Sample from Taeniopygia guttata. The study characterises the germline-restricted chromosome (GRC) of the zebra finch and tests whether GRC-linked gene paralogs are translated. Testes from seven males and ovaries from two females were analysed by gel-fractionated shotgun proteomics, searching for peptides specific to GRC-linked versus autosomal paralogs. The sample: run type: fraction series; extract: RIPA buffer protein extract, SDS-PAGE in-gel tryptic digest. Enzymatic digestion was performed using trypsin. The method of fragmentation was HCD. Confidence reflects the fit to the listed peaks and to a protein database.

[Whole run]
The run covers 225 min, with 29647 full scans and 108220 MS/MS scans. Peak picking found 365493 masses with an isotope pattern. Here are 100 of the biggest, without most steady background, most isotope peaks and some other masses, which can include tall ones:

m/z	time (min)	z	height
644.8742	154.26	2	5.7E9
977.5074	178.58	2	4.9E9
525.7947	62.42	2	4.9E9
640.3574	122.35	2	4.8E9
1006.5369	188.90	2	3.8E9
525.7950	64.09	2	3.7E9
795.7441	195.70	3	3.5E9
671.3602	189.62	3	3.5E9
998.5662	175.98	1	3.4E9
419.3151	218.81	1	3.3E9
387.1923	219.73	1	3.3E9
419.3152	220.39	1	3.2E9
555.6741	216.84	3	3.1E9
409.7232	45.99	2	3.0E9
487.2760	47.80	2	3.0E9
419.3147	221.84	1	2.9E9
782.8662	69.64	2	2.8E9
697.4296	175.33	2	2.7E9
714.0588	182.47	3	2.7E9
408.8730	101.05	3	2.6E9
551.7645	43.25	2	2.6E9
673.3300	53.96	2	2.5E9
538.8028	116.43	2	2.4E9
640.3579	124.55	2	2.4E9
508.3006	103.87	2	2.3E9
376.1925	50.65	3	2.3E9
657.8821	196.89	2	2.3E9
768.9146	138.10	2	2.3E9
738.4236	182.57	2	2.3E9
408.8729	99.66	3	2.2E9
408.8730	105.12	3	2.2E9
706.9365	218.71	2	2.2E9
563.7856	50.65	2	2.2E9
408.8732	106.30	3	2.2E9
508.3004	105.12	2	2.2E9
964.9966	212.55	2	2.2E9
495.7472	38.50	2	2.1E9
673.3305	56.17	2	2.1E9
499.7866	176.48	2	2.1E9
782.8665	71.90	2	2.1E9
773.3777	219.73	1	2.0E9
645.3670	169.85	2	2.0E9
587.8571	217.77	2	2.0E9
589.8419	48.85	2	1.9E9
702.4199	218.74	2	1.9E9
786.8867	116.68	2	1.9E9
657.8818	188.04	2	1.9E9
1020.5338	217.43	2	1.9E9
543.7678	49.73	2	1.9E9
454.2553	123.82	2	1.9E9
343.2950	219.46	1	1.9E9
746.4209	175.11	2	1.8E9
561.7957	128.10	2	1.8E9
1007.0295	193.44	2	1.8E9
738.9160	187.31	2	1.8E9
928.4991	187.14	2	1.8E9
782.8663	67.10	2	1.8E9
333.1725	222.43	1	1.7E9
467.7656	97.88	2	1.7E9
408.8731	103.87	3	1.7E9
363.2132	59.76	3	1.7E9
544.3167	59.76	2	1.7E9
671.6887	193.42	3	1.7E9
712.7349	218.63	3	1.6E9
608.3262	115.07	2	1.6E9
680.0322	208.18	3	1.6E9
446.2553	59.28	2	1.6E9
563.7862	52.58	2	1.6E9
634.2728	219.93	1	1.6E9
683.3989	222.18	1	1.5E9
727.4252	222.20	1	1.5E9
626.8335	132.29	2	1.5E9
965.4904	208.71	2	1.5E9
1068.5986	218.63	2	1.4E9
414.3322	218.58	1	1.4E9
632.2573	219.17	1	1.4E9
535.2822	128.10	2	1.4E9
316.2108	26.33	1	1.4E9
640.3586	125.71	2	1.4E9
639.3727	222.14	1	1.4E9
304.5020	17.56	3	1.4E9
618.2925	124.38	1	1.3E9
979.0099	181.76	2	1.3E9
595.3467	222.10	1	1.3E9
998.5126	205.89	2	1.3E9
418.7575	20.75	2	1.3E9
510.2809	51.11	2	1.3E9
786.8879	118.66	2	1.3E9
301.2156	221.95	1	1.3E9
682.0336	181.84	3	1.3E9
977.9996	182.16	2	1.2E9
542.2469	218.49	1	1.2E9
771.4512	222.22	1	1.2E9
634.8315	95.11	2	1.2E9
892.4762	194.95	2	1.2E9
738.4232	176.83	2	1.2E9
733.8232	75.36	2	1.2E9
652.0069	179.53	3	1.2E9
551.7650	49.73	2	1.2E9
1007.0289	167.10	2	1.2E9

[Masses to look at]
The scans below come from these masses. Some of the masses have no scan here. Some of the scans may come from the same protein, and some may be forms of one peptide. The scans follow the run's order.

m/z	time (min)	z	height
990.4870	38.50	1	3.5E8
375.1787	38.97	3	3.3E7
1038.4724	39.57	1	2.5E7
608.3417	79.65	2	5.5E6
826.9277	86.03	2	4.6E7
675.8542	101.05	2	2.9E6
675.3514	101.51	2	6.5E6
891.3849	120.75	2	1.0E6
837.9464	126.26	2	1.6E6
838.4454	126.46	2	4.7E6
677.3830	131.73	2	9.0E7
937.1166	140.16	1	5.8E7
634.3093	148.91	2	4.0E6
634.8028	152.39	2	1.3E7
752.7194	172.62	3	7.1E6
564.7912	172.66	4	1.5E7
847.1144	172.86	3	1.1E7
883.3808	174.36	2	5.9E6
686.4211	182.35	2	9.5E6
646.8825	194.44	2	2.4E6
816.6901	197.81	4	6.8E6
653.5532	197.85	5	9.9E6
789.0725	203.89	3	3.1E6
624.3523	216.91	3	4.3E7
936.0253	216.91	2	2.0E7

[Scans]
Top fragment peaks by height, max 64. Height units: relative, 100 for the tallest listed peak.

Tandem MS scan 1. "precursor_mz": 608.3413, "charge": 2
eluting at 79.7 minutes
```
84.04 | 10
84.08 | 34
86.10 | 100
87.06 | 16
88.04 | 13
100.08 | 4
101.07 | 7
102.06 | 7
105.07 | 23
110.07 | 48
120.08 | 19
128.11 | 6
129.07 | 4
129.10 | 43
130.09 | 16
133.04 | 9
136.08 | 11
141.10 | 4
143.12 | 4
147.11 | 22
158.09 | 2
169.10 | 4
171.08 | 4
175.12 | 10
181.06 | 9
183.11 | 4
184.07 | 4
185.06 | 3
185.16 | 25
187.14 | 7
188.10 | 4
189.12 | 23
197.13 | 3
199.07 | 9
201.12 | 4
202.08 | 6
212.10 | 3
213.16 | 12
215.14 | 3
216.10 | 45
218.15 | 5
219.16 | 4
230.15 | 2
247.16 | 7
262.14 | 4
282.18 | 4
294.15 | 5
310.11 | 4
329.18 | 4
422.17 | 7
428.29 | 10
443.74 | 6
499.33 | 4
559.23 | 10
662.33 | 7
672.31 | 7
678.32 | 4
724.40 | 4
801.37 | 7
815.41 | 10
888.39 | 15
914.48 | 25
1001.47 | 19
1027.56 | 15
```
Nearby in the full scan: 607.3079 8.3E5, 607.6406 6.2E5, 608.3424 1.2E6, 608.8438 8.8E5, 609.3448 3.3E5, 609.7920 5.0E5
Putative peptide: IKEVGGAC(cam)VLVA, probable
Fragment assignments:
189.12 → y(2)
815.41 → b(8)
914.48 → b(9)
1027.56 → b(10)
84.04 → Imm-E-18
84.08 → Imm-K-17
86.10 → Imm-L/I
102.06 → Imm-E
133.04 → Imm-C(cam)

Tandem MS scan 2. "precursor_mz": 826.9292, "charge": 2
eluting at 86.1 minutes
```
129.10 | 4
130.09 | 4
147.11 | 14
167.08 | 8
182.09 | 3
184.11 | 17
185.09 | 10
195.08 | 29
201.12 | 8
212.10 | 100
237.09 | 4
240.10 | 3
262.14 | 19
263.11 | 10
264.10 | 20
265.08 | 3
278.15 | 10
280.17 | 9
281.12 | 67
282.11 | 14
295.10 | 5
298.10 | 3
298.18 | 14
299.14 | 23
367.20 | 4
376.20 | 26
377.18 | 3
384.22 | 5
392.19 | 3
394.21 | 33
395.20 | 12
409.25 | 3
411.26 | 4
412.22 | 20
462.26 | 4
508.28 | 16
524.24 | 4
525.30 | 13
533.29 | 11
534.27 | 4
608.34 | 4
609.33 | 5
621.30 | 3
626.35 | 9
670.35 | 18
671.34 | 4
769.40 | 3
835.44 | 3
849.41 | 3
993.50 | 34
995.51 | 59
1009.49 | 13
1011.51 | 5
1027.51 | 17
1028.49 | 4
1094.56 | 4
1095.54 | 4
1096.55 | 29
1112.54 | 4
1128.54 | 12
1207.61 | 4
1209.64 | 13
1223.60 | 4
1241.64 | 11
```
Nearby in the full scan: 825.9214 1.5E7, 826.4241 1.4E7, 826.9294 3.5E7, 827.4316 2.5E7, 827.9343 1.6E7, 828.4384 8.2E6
Putative peptide: SPLNKTQVHESFHK with an M+1 precursor, confident
Fragment assignments:
147.11 → y(1)
1011.51 → y(8)
1112.54 → y(9)
185.09 → b(2)
298.18 → b(3)
412.22 → b(4)
769.40 → b(7)
129.10 → y(1)-18
130.09 → y(1)-17
993.50 → y(8)-18
1223.60 → y(10)-17
167.08 → b(2)-18
280.17 → b(3)-18
394.21 → b(4)-18
395.20 → b(4)-17
384.22 → a(4)

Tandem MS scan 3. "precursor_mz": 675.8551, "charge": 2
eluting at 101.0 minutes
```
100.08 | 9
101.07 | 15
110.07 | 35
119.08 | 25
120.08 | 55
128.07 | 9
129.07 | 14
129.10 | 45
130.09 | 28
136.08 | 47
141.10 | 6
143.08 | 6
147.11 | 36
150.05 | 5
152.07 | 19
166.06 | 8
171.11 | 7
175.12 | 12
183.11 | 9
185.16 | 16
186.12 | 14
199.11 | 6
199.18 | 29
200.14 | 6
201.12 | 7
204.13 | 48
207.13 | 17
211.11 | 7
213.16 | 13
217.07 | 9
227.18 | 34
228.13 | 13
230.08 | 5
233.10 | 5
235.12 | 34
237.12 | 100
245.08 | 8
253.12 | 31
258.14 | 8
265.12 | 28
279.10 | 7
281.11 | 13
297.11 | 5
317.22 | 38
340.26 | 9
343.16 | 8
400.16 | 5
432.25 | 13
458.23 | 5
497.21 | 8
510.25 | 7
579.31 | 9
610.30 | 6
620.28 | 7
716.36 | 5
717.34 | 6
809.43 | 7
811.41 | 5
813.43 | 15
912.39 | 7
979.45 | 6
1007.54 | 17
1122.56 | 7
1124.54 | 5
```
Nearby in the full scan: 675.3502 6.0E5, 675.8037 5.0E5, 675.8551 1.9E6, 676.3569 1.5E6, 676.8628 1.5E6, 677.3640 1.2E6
Putative peptide: INDPTSLVEAYK with an M+1 precursor, likely
Fragment assignments:
147.11 → y(1)
510.25 → y(4)
809.43 → y(7)
1007.54 → y(9)
1122.56 → y(10)
228.13 → b(2)
343.16 → b(3)
129.10 → y(1)-18
130.09 → y(1)-17
610.30 → y(11)-17^2
211.11 → b(2)-17
200.14 → a(2)
136.08 → Imm-Y

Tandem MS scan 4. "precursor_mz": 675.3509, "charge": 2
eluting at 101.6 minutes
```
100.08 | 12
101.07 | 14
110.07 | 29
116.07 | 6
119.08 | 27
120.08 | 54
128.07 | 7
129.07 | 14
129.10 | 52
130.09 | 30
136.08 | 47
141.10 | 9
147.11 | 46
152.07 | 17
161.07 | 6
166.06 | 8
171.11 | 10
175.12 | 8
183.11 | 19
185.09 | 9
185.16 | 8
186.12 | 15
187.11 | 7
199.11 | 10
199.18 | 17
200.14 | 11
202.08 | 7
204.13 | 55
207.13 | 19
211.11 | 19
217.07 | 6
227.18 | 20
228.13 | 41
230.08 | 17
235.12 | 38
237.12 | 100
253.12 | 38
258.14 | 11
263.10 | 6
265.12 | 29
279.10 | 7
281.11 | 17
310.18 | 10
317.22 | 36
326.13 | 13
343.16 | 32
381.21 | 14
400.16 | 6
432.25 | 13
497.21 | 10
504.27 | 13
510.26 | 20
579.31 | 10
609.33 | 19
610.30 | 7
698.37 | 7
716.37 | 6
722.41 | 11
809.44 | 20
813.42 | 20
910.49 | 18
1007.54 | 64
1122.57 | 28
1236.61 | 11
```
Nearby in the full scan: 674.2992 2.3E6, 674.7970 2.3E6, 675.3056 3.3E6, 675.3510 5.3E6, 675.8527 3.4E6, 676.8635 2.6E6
Putative peptide: INDPTSLVEAYK, confident
Fragment assignments:
147.11 → y(1)
310.18 → y(2)
381.21 → y(3)
510.26 → y(4)
609.33 → y(5)
722.41 → y(6)
809.44 → y(7)
910.49 → y(8)
1007.54 → y(9)
504.27 → y(9)^2
1122.57 → y(10)
1236.61 → y(11)
228.13 → b(2)
343.16 → b(3)
129.10 → y(1)-18
130.09 → y(1)-17
610.30 → y(11)-17^2
211.11 → b(2)-17
326.13 → b(3)-17
200.14 → a(2)
136.08 → Imm-Y

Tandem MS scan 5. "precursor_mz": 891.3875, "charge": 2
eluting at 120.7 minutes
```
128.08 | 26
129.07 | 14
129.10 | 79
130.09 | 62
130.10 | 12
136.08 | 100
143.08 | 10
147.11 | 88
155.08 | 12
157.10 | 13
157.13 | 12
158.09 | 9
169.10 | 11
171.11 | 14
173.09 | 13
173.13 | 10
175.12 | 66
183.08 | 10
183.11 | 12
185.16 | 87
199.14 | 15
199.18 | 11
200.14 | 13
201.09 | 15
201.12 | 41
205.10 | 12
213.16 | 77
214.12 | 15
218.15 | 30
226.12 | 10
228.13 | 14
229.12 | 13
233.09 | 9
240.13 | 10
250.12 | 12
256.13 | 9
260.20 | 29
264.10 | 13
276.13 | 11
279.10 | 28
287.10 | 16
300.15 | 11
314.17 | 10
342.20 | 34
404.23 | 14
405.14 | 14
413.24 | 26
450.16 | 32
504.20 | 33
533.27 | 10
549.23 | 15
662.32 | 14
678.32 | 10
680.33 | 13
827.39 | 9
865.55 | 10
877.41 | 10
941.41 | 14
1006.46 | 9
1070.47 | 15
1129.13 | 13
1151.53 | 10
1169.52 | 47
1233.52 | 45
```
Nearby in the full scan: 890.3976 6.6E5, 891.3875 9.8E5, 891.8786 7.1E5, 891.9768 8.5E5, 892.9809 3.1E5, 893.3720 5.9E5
Putative peptide: YDGNVYENM(ox)FEWAK, probable
Fragment assignments:
147.11 → y(1)
218.15 → y(2)
404.23 → y(3)
533.27 → y(4)
680.33 → y(5)
827.39 → y(6)
941.41 → y(7)
1070.47 → y(8)
1233.52 → y(9)
279.10 → b(2)
450.16 → b(4)
549.23 → b(5)
129.10 → y(1)-18
130.09 → y(1)-17
200.14 → y(2)-18
201.12 → y(2)-17
662.32 → y(5)-18
877.41 → y(7)-64
1006.46 → y(8)-64
1169.52 → y(9)-64
287.10 → int(DGN)
136.08 → Imm-Y

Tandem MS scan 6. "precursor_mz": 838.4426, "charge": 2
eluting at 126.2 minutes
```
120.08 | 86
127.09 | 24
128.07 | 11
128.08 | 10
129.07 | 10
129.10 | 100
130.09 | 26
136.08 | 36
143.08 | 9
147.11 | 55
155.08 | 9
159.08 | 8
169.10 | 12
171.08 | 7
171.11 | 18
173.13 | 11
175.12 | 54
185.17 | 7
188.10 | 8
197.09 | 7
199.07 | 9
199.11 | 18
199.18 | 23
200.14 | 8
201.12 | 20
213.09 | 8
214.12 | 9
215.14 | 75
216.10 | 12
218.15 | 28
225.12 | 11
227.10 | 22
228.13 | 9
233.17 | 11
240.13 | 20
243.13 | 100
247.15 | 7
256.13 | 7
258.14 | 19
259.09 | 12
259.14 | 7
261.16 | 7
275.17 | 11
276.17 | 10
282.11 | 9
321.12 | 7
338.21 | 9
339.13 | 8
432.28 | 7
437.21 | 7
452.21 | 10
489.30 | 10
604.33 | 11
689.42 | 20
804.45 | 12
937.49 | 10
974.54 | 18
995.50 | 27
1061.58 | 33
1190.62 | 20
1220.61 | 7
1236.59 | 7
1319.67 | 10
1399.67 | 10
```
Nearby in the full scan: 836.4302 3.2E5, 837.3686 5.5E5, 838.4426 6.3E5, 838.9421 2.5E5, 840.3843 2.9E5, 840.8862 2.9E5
Putative peptide: ELLEESGLTVDTLQK with an M+1 precursor, confident
Fragment assignments:
147.11 → y(1)
275.17 → y(2)
489.30 → y(4)
604.33 → y(5)
804.45 → y(7)
974.54 → y(9)
1061.58 → y(10)
1190.62 → y(11)
1319.67 → y(12)
243.13 → b(2)
129.10 → y(1)-18
130.09 → y(1)-17
258.14 → y(2)-17
225.12 → b(2)-18
338.21 → b(3)-18
215.14 → a(2)

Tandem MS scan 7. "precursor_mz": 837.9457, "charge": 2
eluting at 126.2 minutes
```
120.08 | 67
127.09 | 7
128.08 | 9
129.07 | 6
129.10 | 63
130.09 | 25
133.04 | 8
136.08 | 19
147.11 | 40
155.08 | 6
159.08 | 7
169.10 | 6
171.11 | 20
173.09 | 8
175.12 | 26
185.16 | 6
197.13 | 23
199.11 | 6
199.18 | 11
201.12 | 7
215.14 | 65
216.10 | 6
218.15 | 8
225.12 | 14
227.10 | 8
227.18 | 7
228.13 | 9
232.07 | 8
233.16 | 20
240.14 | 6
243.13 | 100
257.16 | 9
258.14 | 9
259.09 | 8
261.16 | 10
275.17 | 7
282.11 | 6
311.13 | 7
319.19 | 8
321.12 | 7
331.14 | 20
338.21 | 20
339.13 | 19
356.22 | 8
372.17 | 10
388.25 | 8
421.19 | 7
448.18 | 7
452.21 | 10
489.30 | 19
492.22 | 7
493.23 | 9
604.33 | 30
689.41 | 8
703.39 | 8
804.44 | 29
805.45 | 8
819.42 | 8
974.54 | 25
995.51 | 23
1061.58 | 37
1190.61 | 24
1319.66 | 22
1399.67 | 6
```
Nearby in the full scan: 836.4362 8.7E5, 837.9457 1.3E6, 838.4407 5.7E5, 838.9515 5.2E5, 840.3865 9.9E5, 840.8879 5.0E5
Putative peptide: ELLEESGLTVDTLQK, confident
Fragment assignments:
147.11 → y(1)
275.17 → y(2)
388.25 → y(3)
489.30 → y(4)
604.33 → y(5)
703.39 → y(6)
804.44 → y(7)
974.54 → y(9)
1061.58 → y(10)
1190.61 → y(11)
1319.66 → y(12)
243.13 → b(2)
356.22 → b(3)
129.10 → y(1)-18
130.09 → y(1)-17
257.16 → y(2)-18
258.14 → y(2)-17
225.12 → b(2)-18
338.21 → b(3)-18
215.14 → a(2)
171.11 → int(GL)
199.18 → int(LL-28)
201.12 → int(TV)
227.18 → int(LL)
259.09 → int(EE)
372.17 → int(LEE)

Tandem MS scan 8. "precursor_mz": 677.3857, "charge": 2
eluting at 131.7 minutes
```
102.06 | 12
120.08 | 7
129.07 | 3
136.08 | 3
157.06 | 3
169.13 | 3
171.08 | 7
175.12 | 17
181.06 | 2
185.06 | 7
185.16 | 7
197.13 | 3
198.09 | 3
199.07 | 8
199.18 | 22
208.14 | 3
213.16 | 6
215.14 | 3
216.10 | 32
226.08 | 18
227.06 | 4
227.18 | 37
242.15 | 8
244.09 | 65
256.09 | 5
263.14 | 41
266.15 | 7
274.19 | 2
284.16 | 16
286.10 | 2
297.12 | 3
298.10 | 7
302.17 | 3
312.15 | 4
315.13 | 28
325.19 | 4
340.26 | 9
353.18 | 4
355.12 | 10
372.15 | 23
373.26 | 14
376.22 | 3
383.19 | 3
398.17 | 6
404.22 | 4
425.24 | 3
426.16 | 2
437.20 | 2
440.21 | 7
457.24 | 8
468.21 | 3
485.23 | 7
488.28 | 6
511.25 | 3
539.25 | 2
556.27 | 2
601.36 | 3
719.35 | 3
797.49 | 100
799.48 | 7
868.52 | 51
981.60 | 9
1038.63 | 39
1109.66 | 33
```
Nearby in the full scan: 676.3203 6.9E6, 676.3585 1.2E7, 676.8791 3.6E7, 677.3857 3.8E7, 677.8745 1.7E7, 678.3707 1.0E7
Putative peptide: NEAGLAPVIDVVR with an M+1 precursor, confident
Fragment assignments:
175.12 → y(1)
274.19 → y(2)
373.26 → y(3)
488.28 → y(4)
601.36 → y(5)
797.49 → y(7)
868.52 → y(8)
981.60 → y(9)
1038.63 → y(10)
1109.66 → y(11)
244.09 → b(2)
315.13 → b(3)
372.15 → b(4)
485.23 → b(5)
556.27 → b(6)
226.08 → b(2)-18
227.06 → b(2)-17
297.12 → b(3)-18
298.10 → b(3)-17
355.12 → b(4)-17
468.21 → b(5)-17
539.25 → b(6)-17
216.10 → a(2)
457.24 → a(5)
129.07 → int(AG)
169.13 → int(PV-28)
185.16 → int(VI-28)
197.13 → int(PV)
213.16 → int(VI)
242.15 → int(AGL)
425.24 → int(PVID)
102.06 → Imm-E

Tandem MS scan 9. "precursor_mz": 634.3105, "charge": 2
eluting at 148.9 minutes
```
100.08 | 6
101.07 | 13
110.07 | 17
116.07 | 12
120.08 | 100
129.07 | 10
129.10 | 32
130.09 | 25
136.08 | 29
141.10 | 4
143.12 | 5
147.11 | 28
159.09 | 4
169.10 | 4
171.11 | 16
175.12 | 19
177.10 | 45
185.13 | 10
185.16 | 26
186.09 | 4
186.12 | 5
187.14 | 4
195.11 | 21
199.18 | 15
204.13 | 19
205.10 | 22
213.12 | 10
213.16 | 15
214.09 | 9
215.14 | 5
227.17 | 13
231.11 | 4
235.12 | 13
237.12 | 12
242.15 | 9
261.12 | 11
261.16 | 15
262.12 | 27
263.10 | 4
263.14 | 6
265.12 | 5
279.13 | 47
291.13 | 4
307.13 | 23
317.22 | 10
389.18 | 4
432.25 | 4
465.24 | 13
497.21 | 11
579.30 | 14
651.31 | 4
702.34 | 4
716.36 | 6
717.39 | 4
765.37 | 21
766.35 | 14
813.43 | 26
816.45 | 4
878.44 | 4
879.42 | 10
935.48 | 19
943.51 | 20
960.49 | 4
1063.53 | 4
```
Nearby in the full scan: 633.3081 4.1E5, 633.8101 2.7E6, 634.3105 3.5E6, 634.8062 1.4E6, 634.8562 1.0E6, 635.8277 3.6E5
Putative peptide: GFGAGLWNGFGGK, probable
Fragment assignments:
147.11 → y(1)
204.13 → y(2)
261.16 → y(3)
465.24 → y(5)
765.37 → y(7)
878.44 → y(8)
935.48 → y(9)
1063.53 → y(11)
205.10 → b(2)
262.12 → b(3)
129.10 → y(1)-18
130.09 → y(1)-17
186.12 → y(2)-18
177.10 → a(2)
186.09 → int(GAG)
242.15 → int(AGL)
120.08 → Imm-F
159.09 → Imm-W

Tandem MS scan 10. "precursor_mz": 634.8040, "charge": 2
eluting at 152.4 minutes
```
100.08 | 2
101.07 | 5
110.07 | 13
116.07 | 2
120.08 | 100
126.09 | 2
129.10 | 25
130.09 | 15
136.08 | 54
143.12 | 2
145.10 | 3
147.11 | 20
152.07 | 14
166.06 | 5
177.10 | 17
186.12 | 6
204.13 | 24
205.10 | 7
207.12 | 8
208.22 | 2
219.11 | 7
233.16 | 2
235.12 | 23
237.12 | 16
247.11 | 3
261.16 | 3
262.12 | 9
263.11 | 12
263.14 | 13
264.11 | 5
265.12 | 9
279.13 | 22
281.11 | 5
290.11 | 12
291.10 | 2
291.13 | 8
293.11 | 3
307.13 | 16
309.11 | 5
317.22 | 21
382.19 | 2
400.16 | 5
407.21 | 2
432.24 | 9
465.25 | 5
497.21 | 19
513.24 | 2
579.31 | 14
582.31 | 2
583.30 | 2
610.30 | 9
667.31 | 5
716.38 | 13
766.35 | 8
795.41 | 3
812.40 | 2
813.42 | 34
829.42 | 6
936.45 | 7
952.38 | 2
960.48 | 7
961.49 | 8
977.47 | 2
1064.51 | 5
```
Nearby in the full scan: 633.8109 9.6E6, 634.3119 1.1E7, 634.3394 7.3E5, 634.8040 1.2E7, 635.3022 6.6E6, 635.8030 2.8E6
Relative to scan 9, this peptide measures about 0.99 Da heavier. Shared peaks include scan 9's b(2), b(3), y(1), y(2), y(3) and y(5). Moved by the same mass: that scan's y(7) to 766.35, y(9) to 936.45, y(11) to 1064.51.
Putative peptide: GFGAGLWN(deam)GFGGK, confident
Fragment assignments:
147.11 → y(1)
204.13 → y(2)
261.16 → y(3)
465.25 → y(5)
766.35 → y(7)
936.45 → y(9)
1064.51 → y(11)
205.10 → b(2)
262.12 → b(3)
129.10 → y(1)-18
130.09 → y(1)-17
186.12 → y(2)-18
177.10 → a(2)
120.08 → Imm-F

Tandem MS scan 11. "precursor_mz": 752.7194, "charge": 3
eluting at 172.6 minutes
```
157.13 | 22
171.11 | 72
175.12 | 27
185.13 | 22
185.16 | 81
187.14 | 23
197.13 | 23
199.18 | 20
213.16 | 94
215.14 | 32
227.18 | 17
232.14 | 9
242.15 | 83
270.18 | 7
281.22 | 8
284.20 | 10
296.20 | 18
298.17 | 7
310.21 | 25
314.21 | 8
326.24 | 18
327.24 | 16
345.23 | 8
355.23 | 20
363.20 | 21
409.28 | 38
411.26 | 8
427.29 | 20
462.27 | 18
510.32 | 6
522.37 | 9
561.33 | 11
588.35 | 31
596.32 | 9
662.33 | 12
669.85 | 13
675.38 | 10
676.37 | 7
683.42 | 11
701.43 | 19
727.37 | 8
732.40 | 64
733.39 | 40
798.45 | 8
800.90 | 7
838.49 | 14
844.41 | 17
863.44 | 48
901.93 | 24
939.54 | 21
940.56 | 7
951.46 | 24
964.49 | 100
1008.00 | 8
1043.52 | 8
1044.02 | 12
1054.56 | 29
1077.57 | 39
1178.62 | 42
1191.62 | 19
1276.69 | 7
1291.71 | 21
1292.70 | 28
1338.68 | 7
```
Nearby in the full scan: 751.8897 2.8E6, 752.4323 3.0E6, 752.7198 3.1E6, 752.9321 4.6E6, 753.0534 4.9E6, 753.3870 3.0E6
Putative peptide: AVALVDSFDFHDTHLGSVLGR, confident
Fragment assignments:
175.12 → y(1)
232.14 → y(2)
345.23 → y(3)
588.35 → y(6)
701.43 → y(7)
838.49 → y(8)
939.54 → y(9)
1054.56 → y(10)
1191.62 → y(11)
596.32 → y(11)^2
1338.68 → y(12)
669.85 → y(12)^2
727.37 → y(13)^2
800.90 → y(14)^2
844.41 → y(15)^2
901.93 → y(16)^2
951.46 → y(17)^2
1008.00 → y(18)^2
1043.52 → y(19)^2
171.11 → b(2)
242.15 → b(3)
355.23 → b(4)
683.42 → y(7)-18
327.24 → a(4)
270.18 → int(VLG)
284.20 → int(VAL)
1044.02 → y(19)^2+i

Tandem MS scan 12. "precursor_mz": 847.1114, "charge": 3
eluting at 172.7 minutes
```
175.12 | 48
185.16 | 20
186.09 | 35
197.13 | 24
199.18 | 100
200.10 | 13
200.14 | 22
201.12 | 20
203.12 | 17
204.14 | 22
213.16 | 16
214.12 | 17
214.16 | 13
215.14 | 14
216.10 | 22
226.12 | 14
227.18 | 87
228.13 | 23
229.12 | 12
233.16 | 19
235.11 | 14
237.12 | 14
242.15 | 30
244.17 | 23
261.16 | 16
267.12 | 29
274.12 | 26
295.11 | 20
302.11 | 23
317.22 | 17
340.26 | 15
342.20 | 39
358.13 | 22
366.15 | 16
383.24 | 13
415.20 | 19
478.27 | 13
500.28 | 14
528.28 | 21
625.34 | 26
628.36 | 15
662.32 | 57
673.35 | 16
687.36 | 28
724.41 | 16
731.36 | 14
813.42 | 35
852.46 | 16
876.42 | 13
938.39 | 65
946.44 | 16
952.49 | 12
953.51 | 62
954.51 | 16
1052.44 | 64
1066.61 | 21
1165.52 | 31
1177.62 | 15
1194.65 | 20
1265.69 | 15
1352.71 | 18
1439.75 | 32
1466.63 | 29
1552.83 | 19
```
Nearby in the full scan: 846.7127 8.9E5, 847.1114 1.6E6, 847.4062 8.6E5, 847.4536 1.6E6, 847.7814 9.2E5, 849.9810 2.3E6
Putative peptide: NAGDFLQAGILSSAQITQVNQHVK, confident
Fragment assignments:
383.24 → y(3)
625.34 → y(5)
724.41 → y(6)
852.46 → y(7)
953.51 → y(8)
1066.61 → y(9)
1194.65 → y(10)
1265.69 → y(11)
1352.71 → y(12)
1439.75 → y(13)
1552.83 → y(14)
1177.62 → y(22)^2
186.09 → b(2)
358.13 → b(4)
242.15 → int(AGI)
Probable co-eluting peptide: LIDWINPEMMDSTK (2+), giving b(2) 227.18, b(3) 342.20, y(8) 938.39, y(9) 1052.44, y(10) 1165.52, y(12) 1466.63

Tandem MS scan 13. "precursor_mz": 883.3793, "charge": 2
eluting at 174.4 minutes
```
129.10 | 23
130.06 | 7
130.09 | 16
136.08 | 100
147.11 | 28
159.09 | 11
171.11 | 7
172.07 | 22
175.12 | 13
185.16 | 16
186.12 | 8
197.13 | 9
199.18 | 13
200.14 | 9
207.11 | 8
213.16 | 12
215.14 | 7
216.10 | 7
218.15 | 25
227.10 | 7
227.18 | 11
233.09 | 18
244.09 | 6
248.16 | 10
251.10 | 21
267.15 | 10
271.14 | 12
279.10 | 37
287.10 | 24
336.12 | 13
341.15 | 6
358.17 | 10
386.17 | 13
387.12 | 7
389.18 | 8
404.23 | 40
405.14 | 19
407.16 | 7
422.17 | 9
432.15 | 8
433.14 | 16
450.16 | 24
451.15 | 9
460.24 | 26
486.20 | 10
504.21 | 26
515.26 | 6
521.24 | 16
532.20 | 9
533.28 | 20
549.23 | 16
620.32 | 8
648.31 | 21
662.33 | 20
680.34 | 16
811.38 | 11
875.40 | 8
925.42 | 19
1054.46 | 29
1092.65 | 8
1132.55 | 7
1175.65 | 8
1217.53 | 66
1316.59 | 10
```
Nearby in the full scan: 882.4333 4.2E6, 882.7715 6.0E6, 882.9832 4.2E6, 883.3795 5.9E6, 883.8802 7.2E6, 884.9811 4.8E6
Against scan 5, the neutral mass is about 16.02 Da lighter. The peaks in common include that scan's b(2), b(4), b(5), y(1), y(2), y(3), y(4) and y(5). Moved by the same mass: scan 5's y(6) to 811.38, y(8) to 1054.46.
Putative peptide: YDGNVYENMFEWAK, confident
Fragment assignments:
147.11 → y(1)
218.15 → y(2)
404.23 → y(3)
533.28 → y(4)
680.34 → y(5)
811.38 → y(6)
925.42 → y(7)
1054.46 → y(8)
1217.53 → y(9)
1316.59 → y(10)
279.10 → b(2)
336.12 → b(3)
450.16 → b(4)
549.23 → b(5)
129.10 → y(1)-18
130.09 → y(1)-17
200.14 → y(2)-18
515.26 → y(4)-18
662.33 → y(5)-18
432.15 → b(4)-18
433.14 → b(4)-17
532.20 → b(5)-17
251.10 → a(2)
422.17 → a(4)
521.24 → a(5)
172.07 → int(GN)
216.10 → int(EN-28)
244.09 → int(EN)
271.14 → int(GNV)
287.10 → int(DGN)
386.17 → int(DGNV)
407.16 → int(YEN)
136.08 → Imm-Y
159.09 → Imm-W

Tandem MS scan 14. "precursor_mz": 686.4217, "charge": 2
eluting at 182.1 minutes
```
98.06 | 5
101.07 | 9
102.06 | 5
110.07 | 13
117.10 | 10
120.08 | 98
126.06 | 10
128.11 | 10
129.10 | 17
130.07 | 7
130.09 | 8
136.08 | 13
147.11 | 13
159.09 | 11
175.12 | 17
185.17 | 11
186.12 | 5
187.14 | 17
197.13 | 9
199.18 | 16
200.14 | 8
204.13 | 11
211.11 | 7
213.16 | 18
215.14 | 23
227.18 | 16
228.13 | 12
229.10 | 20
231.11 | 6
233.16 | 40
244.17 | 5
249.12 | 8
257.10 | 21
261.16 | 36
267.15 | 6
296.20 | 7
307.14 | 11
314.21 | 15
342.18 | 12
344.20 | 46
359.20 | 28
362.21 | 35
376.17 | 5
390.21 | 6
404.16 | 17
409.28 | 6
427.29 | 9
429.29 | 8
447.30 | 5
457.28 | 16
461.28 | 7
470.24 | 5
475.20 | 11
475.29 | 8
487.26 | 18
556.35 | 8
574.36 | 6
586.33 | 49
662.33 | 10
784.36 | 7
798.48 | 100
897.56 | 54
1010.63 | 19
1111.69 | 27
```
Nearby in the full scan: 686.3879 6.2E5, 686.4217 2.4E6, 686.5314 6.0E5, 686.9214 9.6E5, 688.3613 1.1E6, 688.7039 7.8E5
Putative peptide: LFTLVLVVQPSR, confident
Fragment assignments:
175.12 → y(1)
359.20 → y(3)
487.26 → y(4)
586.33 → y(5)
798.48 → y(7)
897.56 → y(8)
1010.63 → y(9)
1111.69 → y(10)
556.35 → y(10)^2
261.16 → b(2)
362.21 → b(3)
475.29 → b(4)
574.36 → b(5)
342.18 → y(3)-17
470.24 → y(4)-17
344.20 → b(3)-18
457.28 → b(4)-18
233.16 → a(2)
447.30 → a(4)
185.17 → int(LV-28)
187.14 → int(TL-28)
197.13 → int(TL-18)
200.14 → int(VQ-28)
213.16 → int(LV)
215.14 → int(TL)
228.13 → int(VQ)
231.11 → int(FT-18)
249.12 → int(FT)
296.20 → int(TLV-18)
314.21 → int(TLV)
427.29 → int(TLVL)
461.28 → int(FTLV)
101.07 → Imm-Q
120.08 → Imm-F

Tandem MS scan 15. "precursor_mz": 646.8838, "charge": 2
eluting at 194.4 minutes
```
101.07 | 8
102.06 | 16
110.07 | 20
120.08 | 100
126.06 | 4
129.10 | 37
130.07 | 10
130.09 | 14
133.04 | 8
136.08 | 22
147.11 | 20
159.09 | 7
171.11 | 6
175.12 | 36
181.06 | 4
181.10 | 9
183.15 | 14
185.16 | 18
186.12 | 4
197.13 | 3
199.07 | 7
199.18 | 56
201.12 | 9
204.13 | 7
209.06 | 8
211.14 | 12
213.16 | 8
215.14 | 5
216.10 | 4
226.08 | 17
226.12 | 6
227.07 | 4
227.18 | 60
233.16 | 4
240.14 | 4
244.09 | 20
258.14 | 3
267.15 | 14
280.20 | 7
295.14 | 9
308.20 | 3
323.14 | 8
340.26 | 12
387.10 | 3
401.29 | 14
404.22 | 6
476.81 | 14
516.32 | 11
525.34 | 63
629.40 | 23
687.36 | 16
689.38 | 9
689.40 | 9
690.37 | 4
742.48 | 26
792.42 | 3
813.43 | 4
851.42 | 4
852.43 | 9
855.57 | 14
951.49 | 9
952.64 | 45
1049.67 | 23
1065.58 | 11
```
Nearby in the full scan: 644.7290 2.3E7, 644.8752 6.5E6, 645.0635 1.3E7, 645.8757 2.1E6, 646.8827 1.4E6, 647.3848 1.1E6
Putative peptide: ENPPLLLDLLR, confident
Fragment assignments:
175.12 → y(1)
401.29 → y(3)
516.32 → y(4)
629.40 → y(5)
742.48 → y(6)
855.57 → y(7)
476.81 → y(8)^2
1049.67 → y(9)
525.34 → y(9)^2
244.09 → b(2)
226.08 → b(2)-18
227.07 → b(2)-17
323.14 → b(3)-18
102.06 → a(1)
216.10 → a(2)
308.20 → int(PPL)
340.26 → int(LLL)

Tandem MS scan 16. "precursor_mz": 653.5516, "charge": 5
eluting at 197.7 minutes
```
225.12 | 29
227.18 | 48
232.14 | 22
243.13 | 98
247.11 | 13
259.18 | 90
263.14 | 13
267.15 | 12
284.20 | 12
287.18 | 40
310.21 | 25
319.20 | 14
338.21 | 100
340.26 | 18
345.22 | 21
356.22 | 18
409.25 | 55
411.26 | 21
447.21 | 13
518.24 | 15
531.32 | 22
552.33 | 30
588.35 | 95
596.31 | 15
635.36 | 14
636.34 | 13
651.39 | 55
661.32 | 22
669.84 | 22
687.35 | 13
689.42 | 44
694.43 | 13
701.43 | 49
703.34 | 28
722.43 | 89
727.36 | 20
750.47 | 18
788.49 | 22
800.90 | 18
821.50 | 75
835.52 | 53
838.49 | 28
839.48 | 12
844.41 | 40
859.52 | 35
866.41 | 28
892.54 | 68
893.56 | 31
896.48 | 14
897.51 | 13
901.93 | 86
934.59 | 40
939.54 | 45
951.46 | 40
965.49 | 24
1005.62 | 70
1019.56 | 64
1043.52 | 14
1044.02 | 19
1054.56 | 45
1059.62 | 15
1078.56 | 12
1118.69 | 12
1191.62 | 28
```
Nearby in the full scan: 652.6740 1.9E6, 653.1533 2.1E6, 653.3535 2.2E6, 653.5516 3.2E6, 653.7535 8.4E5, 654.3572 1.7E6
Putative peptide: ELLAVIRPNAVALVDSFDFHDTHLGSVLGR with an M+2 precursor, likely; else ELLAVIRPN(deam)AVALVDSFDFHDTHLGSVLGR with an M+1 precursor, unlikely
Fragment assignments, assuming the first:
232.14 → y(2)
345.22 → y(3)
531.32 → y(5)
588.35 → y(6)
701.43 → y(7)
838.49 → y(8)
939.54 → y(9)
1054.56 → y(10)
1191.62 → y(11)
596.31 → y(11)^2
669.84 → y(12)^2
727.36 → y(13)^2
800.90 → y(14)^2
844.41 → y(15)^2
901.93 → y(16)^2
951.46 → y(17)^2
1043.52 → y(19)^2
243.13 → b(2)
356.22 → b(3)
225.12 → b(2)-18
338.21 → b(3)-18
409.25 → b(4)-18
1059.62 → b(10)-18
227.18 → int(LL)
284.20 → int(LAV)
1044.02 → y(19)^2+i

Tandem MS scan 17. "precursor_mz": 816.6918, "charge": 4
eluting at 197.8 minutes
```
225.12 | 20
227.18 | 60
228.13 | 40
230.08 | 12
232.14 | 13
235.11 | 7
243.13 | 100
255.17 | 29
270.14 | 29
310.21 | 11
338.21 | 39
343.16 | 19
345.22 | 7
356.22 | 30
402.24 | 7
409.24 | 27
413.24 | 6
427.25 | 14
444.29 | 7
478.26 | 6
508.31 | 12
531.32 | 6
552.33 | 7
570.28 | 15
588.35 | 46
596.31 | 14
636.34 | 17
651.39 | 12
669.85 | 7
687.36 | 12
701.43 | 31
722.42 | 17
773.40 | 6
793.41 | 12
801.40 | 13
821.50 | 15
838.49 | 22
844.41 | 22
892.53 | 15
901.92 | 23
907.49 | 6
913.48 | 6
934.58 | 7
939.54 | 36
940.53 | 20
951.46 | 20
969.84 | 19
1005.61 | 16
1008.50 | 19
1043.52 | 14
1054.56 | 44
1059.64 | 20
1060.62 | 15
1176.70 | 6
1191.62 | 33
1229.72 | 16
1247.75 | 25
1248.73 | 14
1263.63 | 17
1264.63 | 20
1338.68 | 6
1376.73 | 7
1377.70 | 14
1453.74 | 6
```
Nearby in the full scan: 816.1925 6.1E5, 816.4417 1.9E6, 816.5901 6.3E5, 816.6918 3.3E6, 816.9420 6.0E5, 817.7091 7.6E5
Putative peptide: ELLAVIRPNAVALVDSFDFHDTHLGSVLGR with an M+2 precursor, confident
Fragment assignments:
232.14 → y(2)
345.22 → y(3)
444.29 → y(4)
531.32 → y(5)
588.35 → y(6)
701.43 → y(7)
838.49 → y(8)
939.54 → y(9)
1054.56 → y(10)
1191.62 → y(11)
596.31 → y(11)^2
1338.68 → y(12)
669.85 → y(12)^2
1453.74 → y(13)
844.41 → y(15)^2
901.92 → y(16)^2
951.46 → y(17)^2
1043.52 → y(19)^2
243.13 → b(2)
356.22 → b(3)
427.25 → b(4)
1176.70 → b(11)
1247.75 → b(12)
225.12 → b(2)-18
338.21 → b(3)-18
409.24 → b(4)-18
508.31 → b(5)-18
1059.64 → b(10)-18
1060.62 → b(10)-17
1229.72 → b(12)-18
227.18 → int(LL)
235.11 → int(SF)

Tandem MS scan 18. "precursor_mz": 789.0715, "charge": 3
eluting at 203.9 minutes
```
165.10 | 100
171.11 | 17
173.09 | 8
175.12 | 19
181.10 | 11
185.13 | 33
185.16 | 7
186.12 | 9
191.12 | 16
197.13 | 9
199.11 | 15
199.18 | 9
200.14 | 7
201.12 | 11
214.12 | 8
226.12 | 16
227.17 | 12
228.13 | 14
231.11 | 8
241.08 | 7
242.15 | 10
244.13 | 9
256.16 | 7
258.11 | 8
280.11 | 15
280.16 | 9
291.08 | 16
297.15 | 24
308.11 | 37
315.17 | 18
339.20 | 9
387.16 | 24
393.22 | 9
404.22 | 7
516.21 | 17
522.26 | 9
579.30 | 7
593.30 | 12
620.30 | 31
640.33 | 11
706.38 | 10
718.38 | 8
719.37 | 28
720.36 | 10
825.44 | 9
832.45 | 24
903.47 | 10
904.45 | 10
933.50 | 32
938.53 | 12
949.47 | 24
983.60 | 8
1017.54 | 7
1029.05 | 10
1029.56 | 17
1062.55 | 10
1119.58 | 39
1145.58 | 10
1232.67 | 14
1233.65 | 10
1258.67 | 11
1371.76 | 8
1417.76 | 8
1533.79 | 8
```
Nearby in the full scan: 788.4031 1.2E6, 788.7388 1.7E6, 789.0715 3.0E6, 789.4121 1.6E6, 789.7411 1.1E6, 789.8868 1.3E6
Putative peptide: FC(cam)PTVNLDK(cm)LWTLVSEQTR, likely
Fragment assignments:
175.12 → y(1)
404.22 → y(3)
620.30 → y(5)
719.37 → y(6)
832.45 → y(7)
933.50 → y(8)
1119.58 → y(9)
1232.67 → y(10)
1533.79 → y(12)
1029.56 → y(17)^2
308.11 → b(2)
280.11 → a(2)
297.15 → int(TVN-18)
315.17 → int(TVN)
640.33 → int(PTVNLD)

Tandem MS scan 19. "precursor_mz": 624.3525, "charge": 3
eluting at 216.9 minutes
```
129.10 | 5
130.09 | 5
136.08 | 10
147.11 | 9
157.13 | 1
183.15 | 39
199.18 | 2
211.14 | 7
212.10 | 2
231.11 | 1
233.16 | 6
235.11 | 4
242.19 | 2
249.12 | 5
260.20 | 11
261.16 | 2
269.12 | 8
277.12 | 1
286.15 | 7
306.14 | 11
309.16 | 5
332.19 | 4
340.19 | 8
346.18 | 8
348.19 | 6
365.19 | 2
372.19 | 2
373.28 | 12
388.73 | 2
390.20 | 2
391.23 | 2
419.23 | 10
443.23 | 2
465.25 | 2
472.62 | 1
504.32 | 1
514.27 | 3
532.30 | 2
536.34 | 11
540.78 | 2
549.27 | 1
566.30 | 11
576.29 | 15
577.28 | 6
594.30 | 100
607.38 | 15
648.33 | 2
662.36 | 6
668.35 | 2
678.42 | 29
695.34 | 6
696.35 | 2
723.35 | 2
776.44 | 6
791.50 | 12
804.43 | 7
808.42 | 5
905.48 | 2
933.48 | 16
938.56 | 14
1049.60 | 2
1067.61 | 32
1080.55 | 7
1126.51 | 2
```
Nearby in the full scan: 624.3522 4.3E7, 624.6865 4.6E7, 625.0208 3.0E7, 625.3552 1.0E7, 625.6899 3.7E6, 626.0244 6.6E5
Putative peptide: ERPPNPIEFLAAYLLK, confident
Fragment assignments:
147.11 → y(1)
260.20 → y(2)
373.28 → y(3)
536.34 → y(4)
607.38 → y(5)
678.42 → y(6)
791.50 → y(7)
938.56 → y(8)
1067.61 → y(9)
286.15 → b(2)
594.30 → b(5)
346.18 → b(6)^2
804.43 → b(7)
933.48 → b(8)
1080.55 → b(9)
540.78 → b(9)^2
668.35 → b(12)^2
129.10 → y(1)-18
130.09 → y(1)-17
242.19 → y(2)-18
1049.60 → y(9)-18
269.12 → b(2)-17
365.19 → b(3)-18
576.29 → b(5)-18
566.30 → a(5)
776.44 → a(7)
905.48 → a(8)
183.15 → int(PI-28)
211.14 → int(PI)
212.10 → int(PN)
233.16 → int(FL-28)
235.11 → int(AY)
249.12 → int(EF-28)
261.16 → int(FL)
277.12 → int(EF)
306.14 → int(AAY)
309.16 → int(PPN)
332.19 → int(FLA)
340.19 → int(PIE)
348.19 → int(AYL)
372.19 → int(IEF-18)
390.20 → int(IEF)
419.23 → int(LAAY)
465.25 → int(RPPN)
648.33 → int(PPNPIE)
136.08 → Imm-Y

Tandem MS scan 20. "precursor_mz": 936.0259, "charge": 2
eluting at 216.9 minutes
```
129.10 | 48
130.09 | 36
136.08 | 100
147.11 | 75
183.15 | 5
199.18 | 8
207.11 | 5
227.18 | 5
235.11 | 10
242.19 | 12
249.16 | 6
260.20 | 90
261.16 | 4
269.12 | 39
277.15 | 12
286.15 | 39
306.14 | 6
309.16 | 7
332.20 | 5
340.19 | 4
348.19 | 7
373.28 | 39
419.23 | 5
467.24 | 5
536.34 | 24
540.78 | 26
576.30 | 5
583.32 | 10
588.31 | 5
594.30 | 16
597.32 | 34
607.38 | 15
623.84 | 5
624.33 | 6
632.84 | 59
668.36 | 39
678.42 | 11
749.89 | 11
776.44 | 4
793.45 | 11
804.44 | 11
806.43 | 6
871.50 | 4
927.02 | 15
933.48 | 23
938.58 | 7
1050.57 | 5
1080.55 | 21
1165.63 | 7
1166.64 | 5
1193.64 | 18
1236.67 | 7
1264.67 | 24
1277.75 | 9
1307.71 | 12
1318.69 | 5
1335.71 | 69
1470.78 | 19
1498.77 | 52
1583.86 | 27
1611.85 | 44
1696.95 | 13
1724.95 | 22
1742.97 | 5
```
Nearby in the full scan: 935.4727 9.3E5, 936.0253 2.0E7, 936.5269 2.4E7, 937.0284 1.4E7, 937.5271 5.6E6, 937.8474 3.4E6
The same neutral mass as scan 19, in a different charge state and at about the same time. The peaks in common include scan 19's b(12)^2, y(1), y(2), y(3), y(4), y(5), y(6) and y(8).
Putative peptide: ERPPNPIEFLAAYLLK, confident
Fragment assignments:
147.11 → y(1)
260.20 → y(2)
373.28 → y(3)
536.34 → y(4)
607.38 → y(5)
678.42 → y(6)
938.58 → y(8)
1277.75 → y(11)
793.45 → y(14)^2
871.50 → y(15)^2
286.15 → b(2)
594.30 → b(5)
804.44 → b(7)
933.48 → b(8)
467.24 → b(8)^2
1080.55 → b(9)
540.78 → b(9)^2
1193.64 → b(10)
597.32 → b(10)^2
1264.67 → b(11)
632.84 → b(11)^2
1335.71 → b(12)
668.36 → b(12)^2
1498.77 → b(13)
749.89 → b(13)^2
1611.85 → b(14)
806.43 → b(14)^2
1724.95 → b(15)
129.10 → y(1)-18
130.09 → y(1)-17
242.19 → y(2)-18
269.12 → b(2)-17
588.31 → b(10)-18^2
623.84 → b(11)-18^2
624.33 → b(11)-17^2
776.44 → a(7)
1236.67 → a(11)
1307.71 → a(12)
1470.78 → a(13)
1583.86 → a(14)
1696.95 → a(15)
927.02 → p-18^2
199.18 → int(LL-28)
207.11 → int(AY-28)
227.18 → int(LL)
235.11 → int(AY)
249.16 → int(YL-28)
261.16 → int(FL)
277.15 → int(YL)
306.14 → int(AAY)
309.16 → int(PPN)
332.20 → int(FLA)
340.19 → int(PIE)
348.19 → int(AYL)
419.23 → int(LAAY)
136.08 → Imm-Y

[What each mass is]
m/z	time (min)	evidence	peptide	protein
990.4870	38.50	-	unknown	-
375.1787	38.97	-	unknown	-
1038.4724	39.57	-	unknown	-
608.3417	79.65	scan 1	IKEVGGAC(cam)VLVA	Large ribosomal subunit protein uL15 (B5G0Y3)
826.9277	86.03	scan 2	SPLNKTQVHESFHK with an M+1 precursor	ACOX1
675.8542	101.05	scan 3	INDPTSLVEAYK with an M+1 precursor (uncertain)	ACOX1, if the peptide is right
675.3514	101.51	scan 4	INDPTSLVEAYK	ACOX1
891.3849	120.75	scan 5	YDGNVYENM(ox)FEWAK	ACOX1
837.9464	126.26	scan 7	ELLEESGLTVDTLQK	NUDT1
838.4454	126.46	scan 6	ELLEESGLTVDTLQK with an M+1 precursor	NUDT1
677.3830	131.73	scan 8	NEAGLAPVIDVVR with an M+1 precursor	Large ribosomal subunit protein uL15 (B5G0Y3)
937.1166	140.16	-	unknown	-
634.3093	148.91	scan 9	GFGAGLWNGFGGK	NUDT1
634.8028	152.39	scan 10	GFGAGLWN(deam)GFGGK	NUDT1
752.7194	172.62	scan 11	AVALVDSFDFHDTHLGSVLGR	ACOX1
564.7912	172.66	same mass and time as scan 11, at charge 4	AVALVDSFDFHDTHLGSVLGR	ACOX1
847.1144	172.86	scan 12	NAGDFLQAGILSSAQITQVNQHVK	ACOX1
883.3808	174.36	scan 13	YDGNVYENMFEWAK	ACOX1
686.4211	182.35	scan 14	LFTLVLVVQPSR	NUDT1
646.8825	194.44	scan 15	ENPPLLLDLLR	PEX11B
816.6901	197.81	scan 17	ELLAVIRPNAVALVDSFDFHDTHLGSVLGR with an M+2 precursor	ACOX1
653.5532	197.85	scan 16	ELLAVIRPNAVALVDSFDFHDTHLGSVLGR with an M+2 precursor (uncertain)	ACOX1
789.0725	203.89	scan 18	FC(cam)PTVNLDK(cm)LWTLVSEQTR (uncertain)	Large ribosomal subunit protein uL15 (B5G0Y3), if the peptide is right
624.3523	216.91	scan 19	ERPPNPIEFLAAYLLK	Protein dpy-30 homolog (H0ZDS8)
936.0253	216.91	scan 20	ERPPNPIEFLAAYLLK	Protein dpy-30 homolog (H0ZDS8)

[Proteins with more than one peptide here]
- Scans 1 and 8: 2 peptides of Large ribosomal subunit protein uL15 (B5G0Y3). These scans cover residues 93-105 and 137-148 of its 148 residues. Scan 18 may belong here too.
- Scans 2, 4, 5, 11, 12, 13, 16 and 17: 6 peptides of Acyl-coenzyme A oxidase (ACOX1, A0A674GQ73). These scans cover residues 511-522, 604-671 and 673-686 of its 695 residues. Scan 3 may belong here too.
- Scans 6, 7, 9, 10 and 14: 3 peptides of Oxidized purine nucleoside triphosphate hydrolase (NUDT1, A0A674HR77). These scans cover residues 6-17, 26-38 and 52-66 of its 156 residues.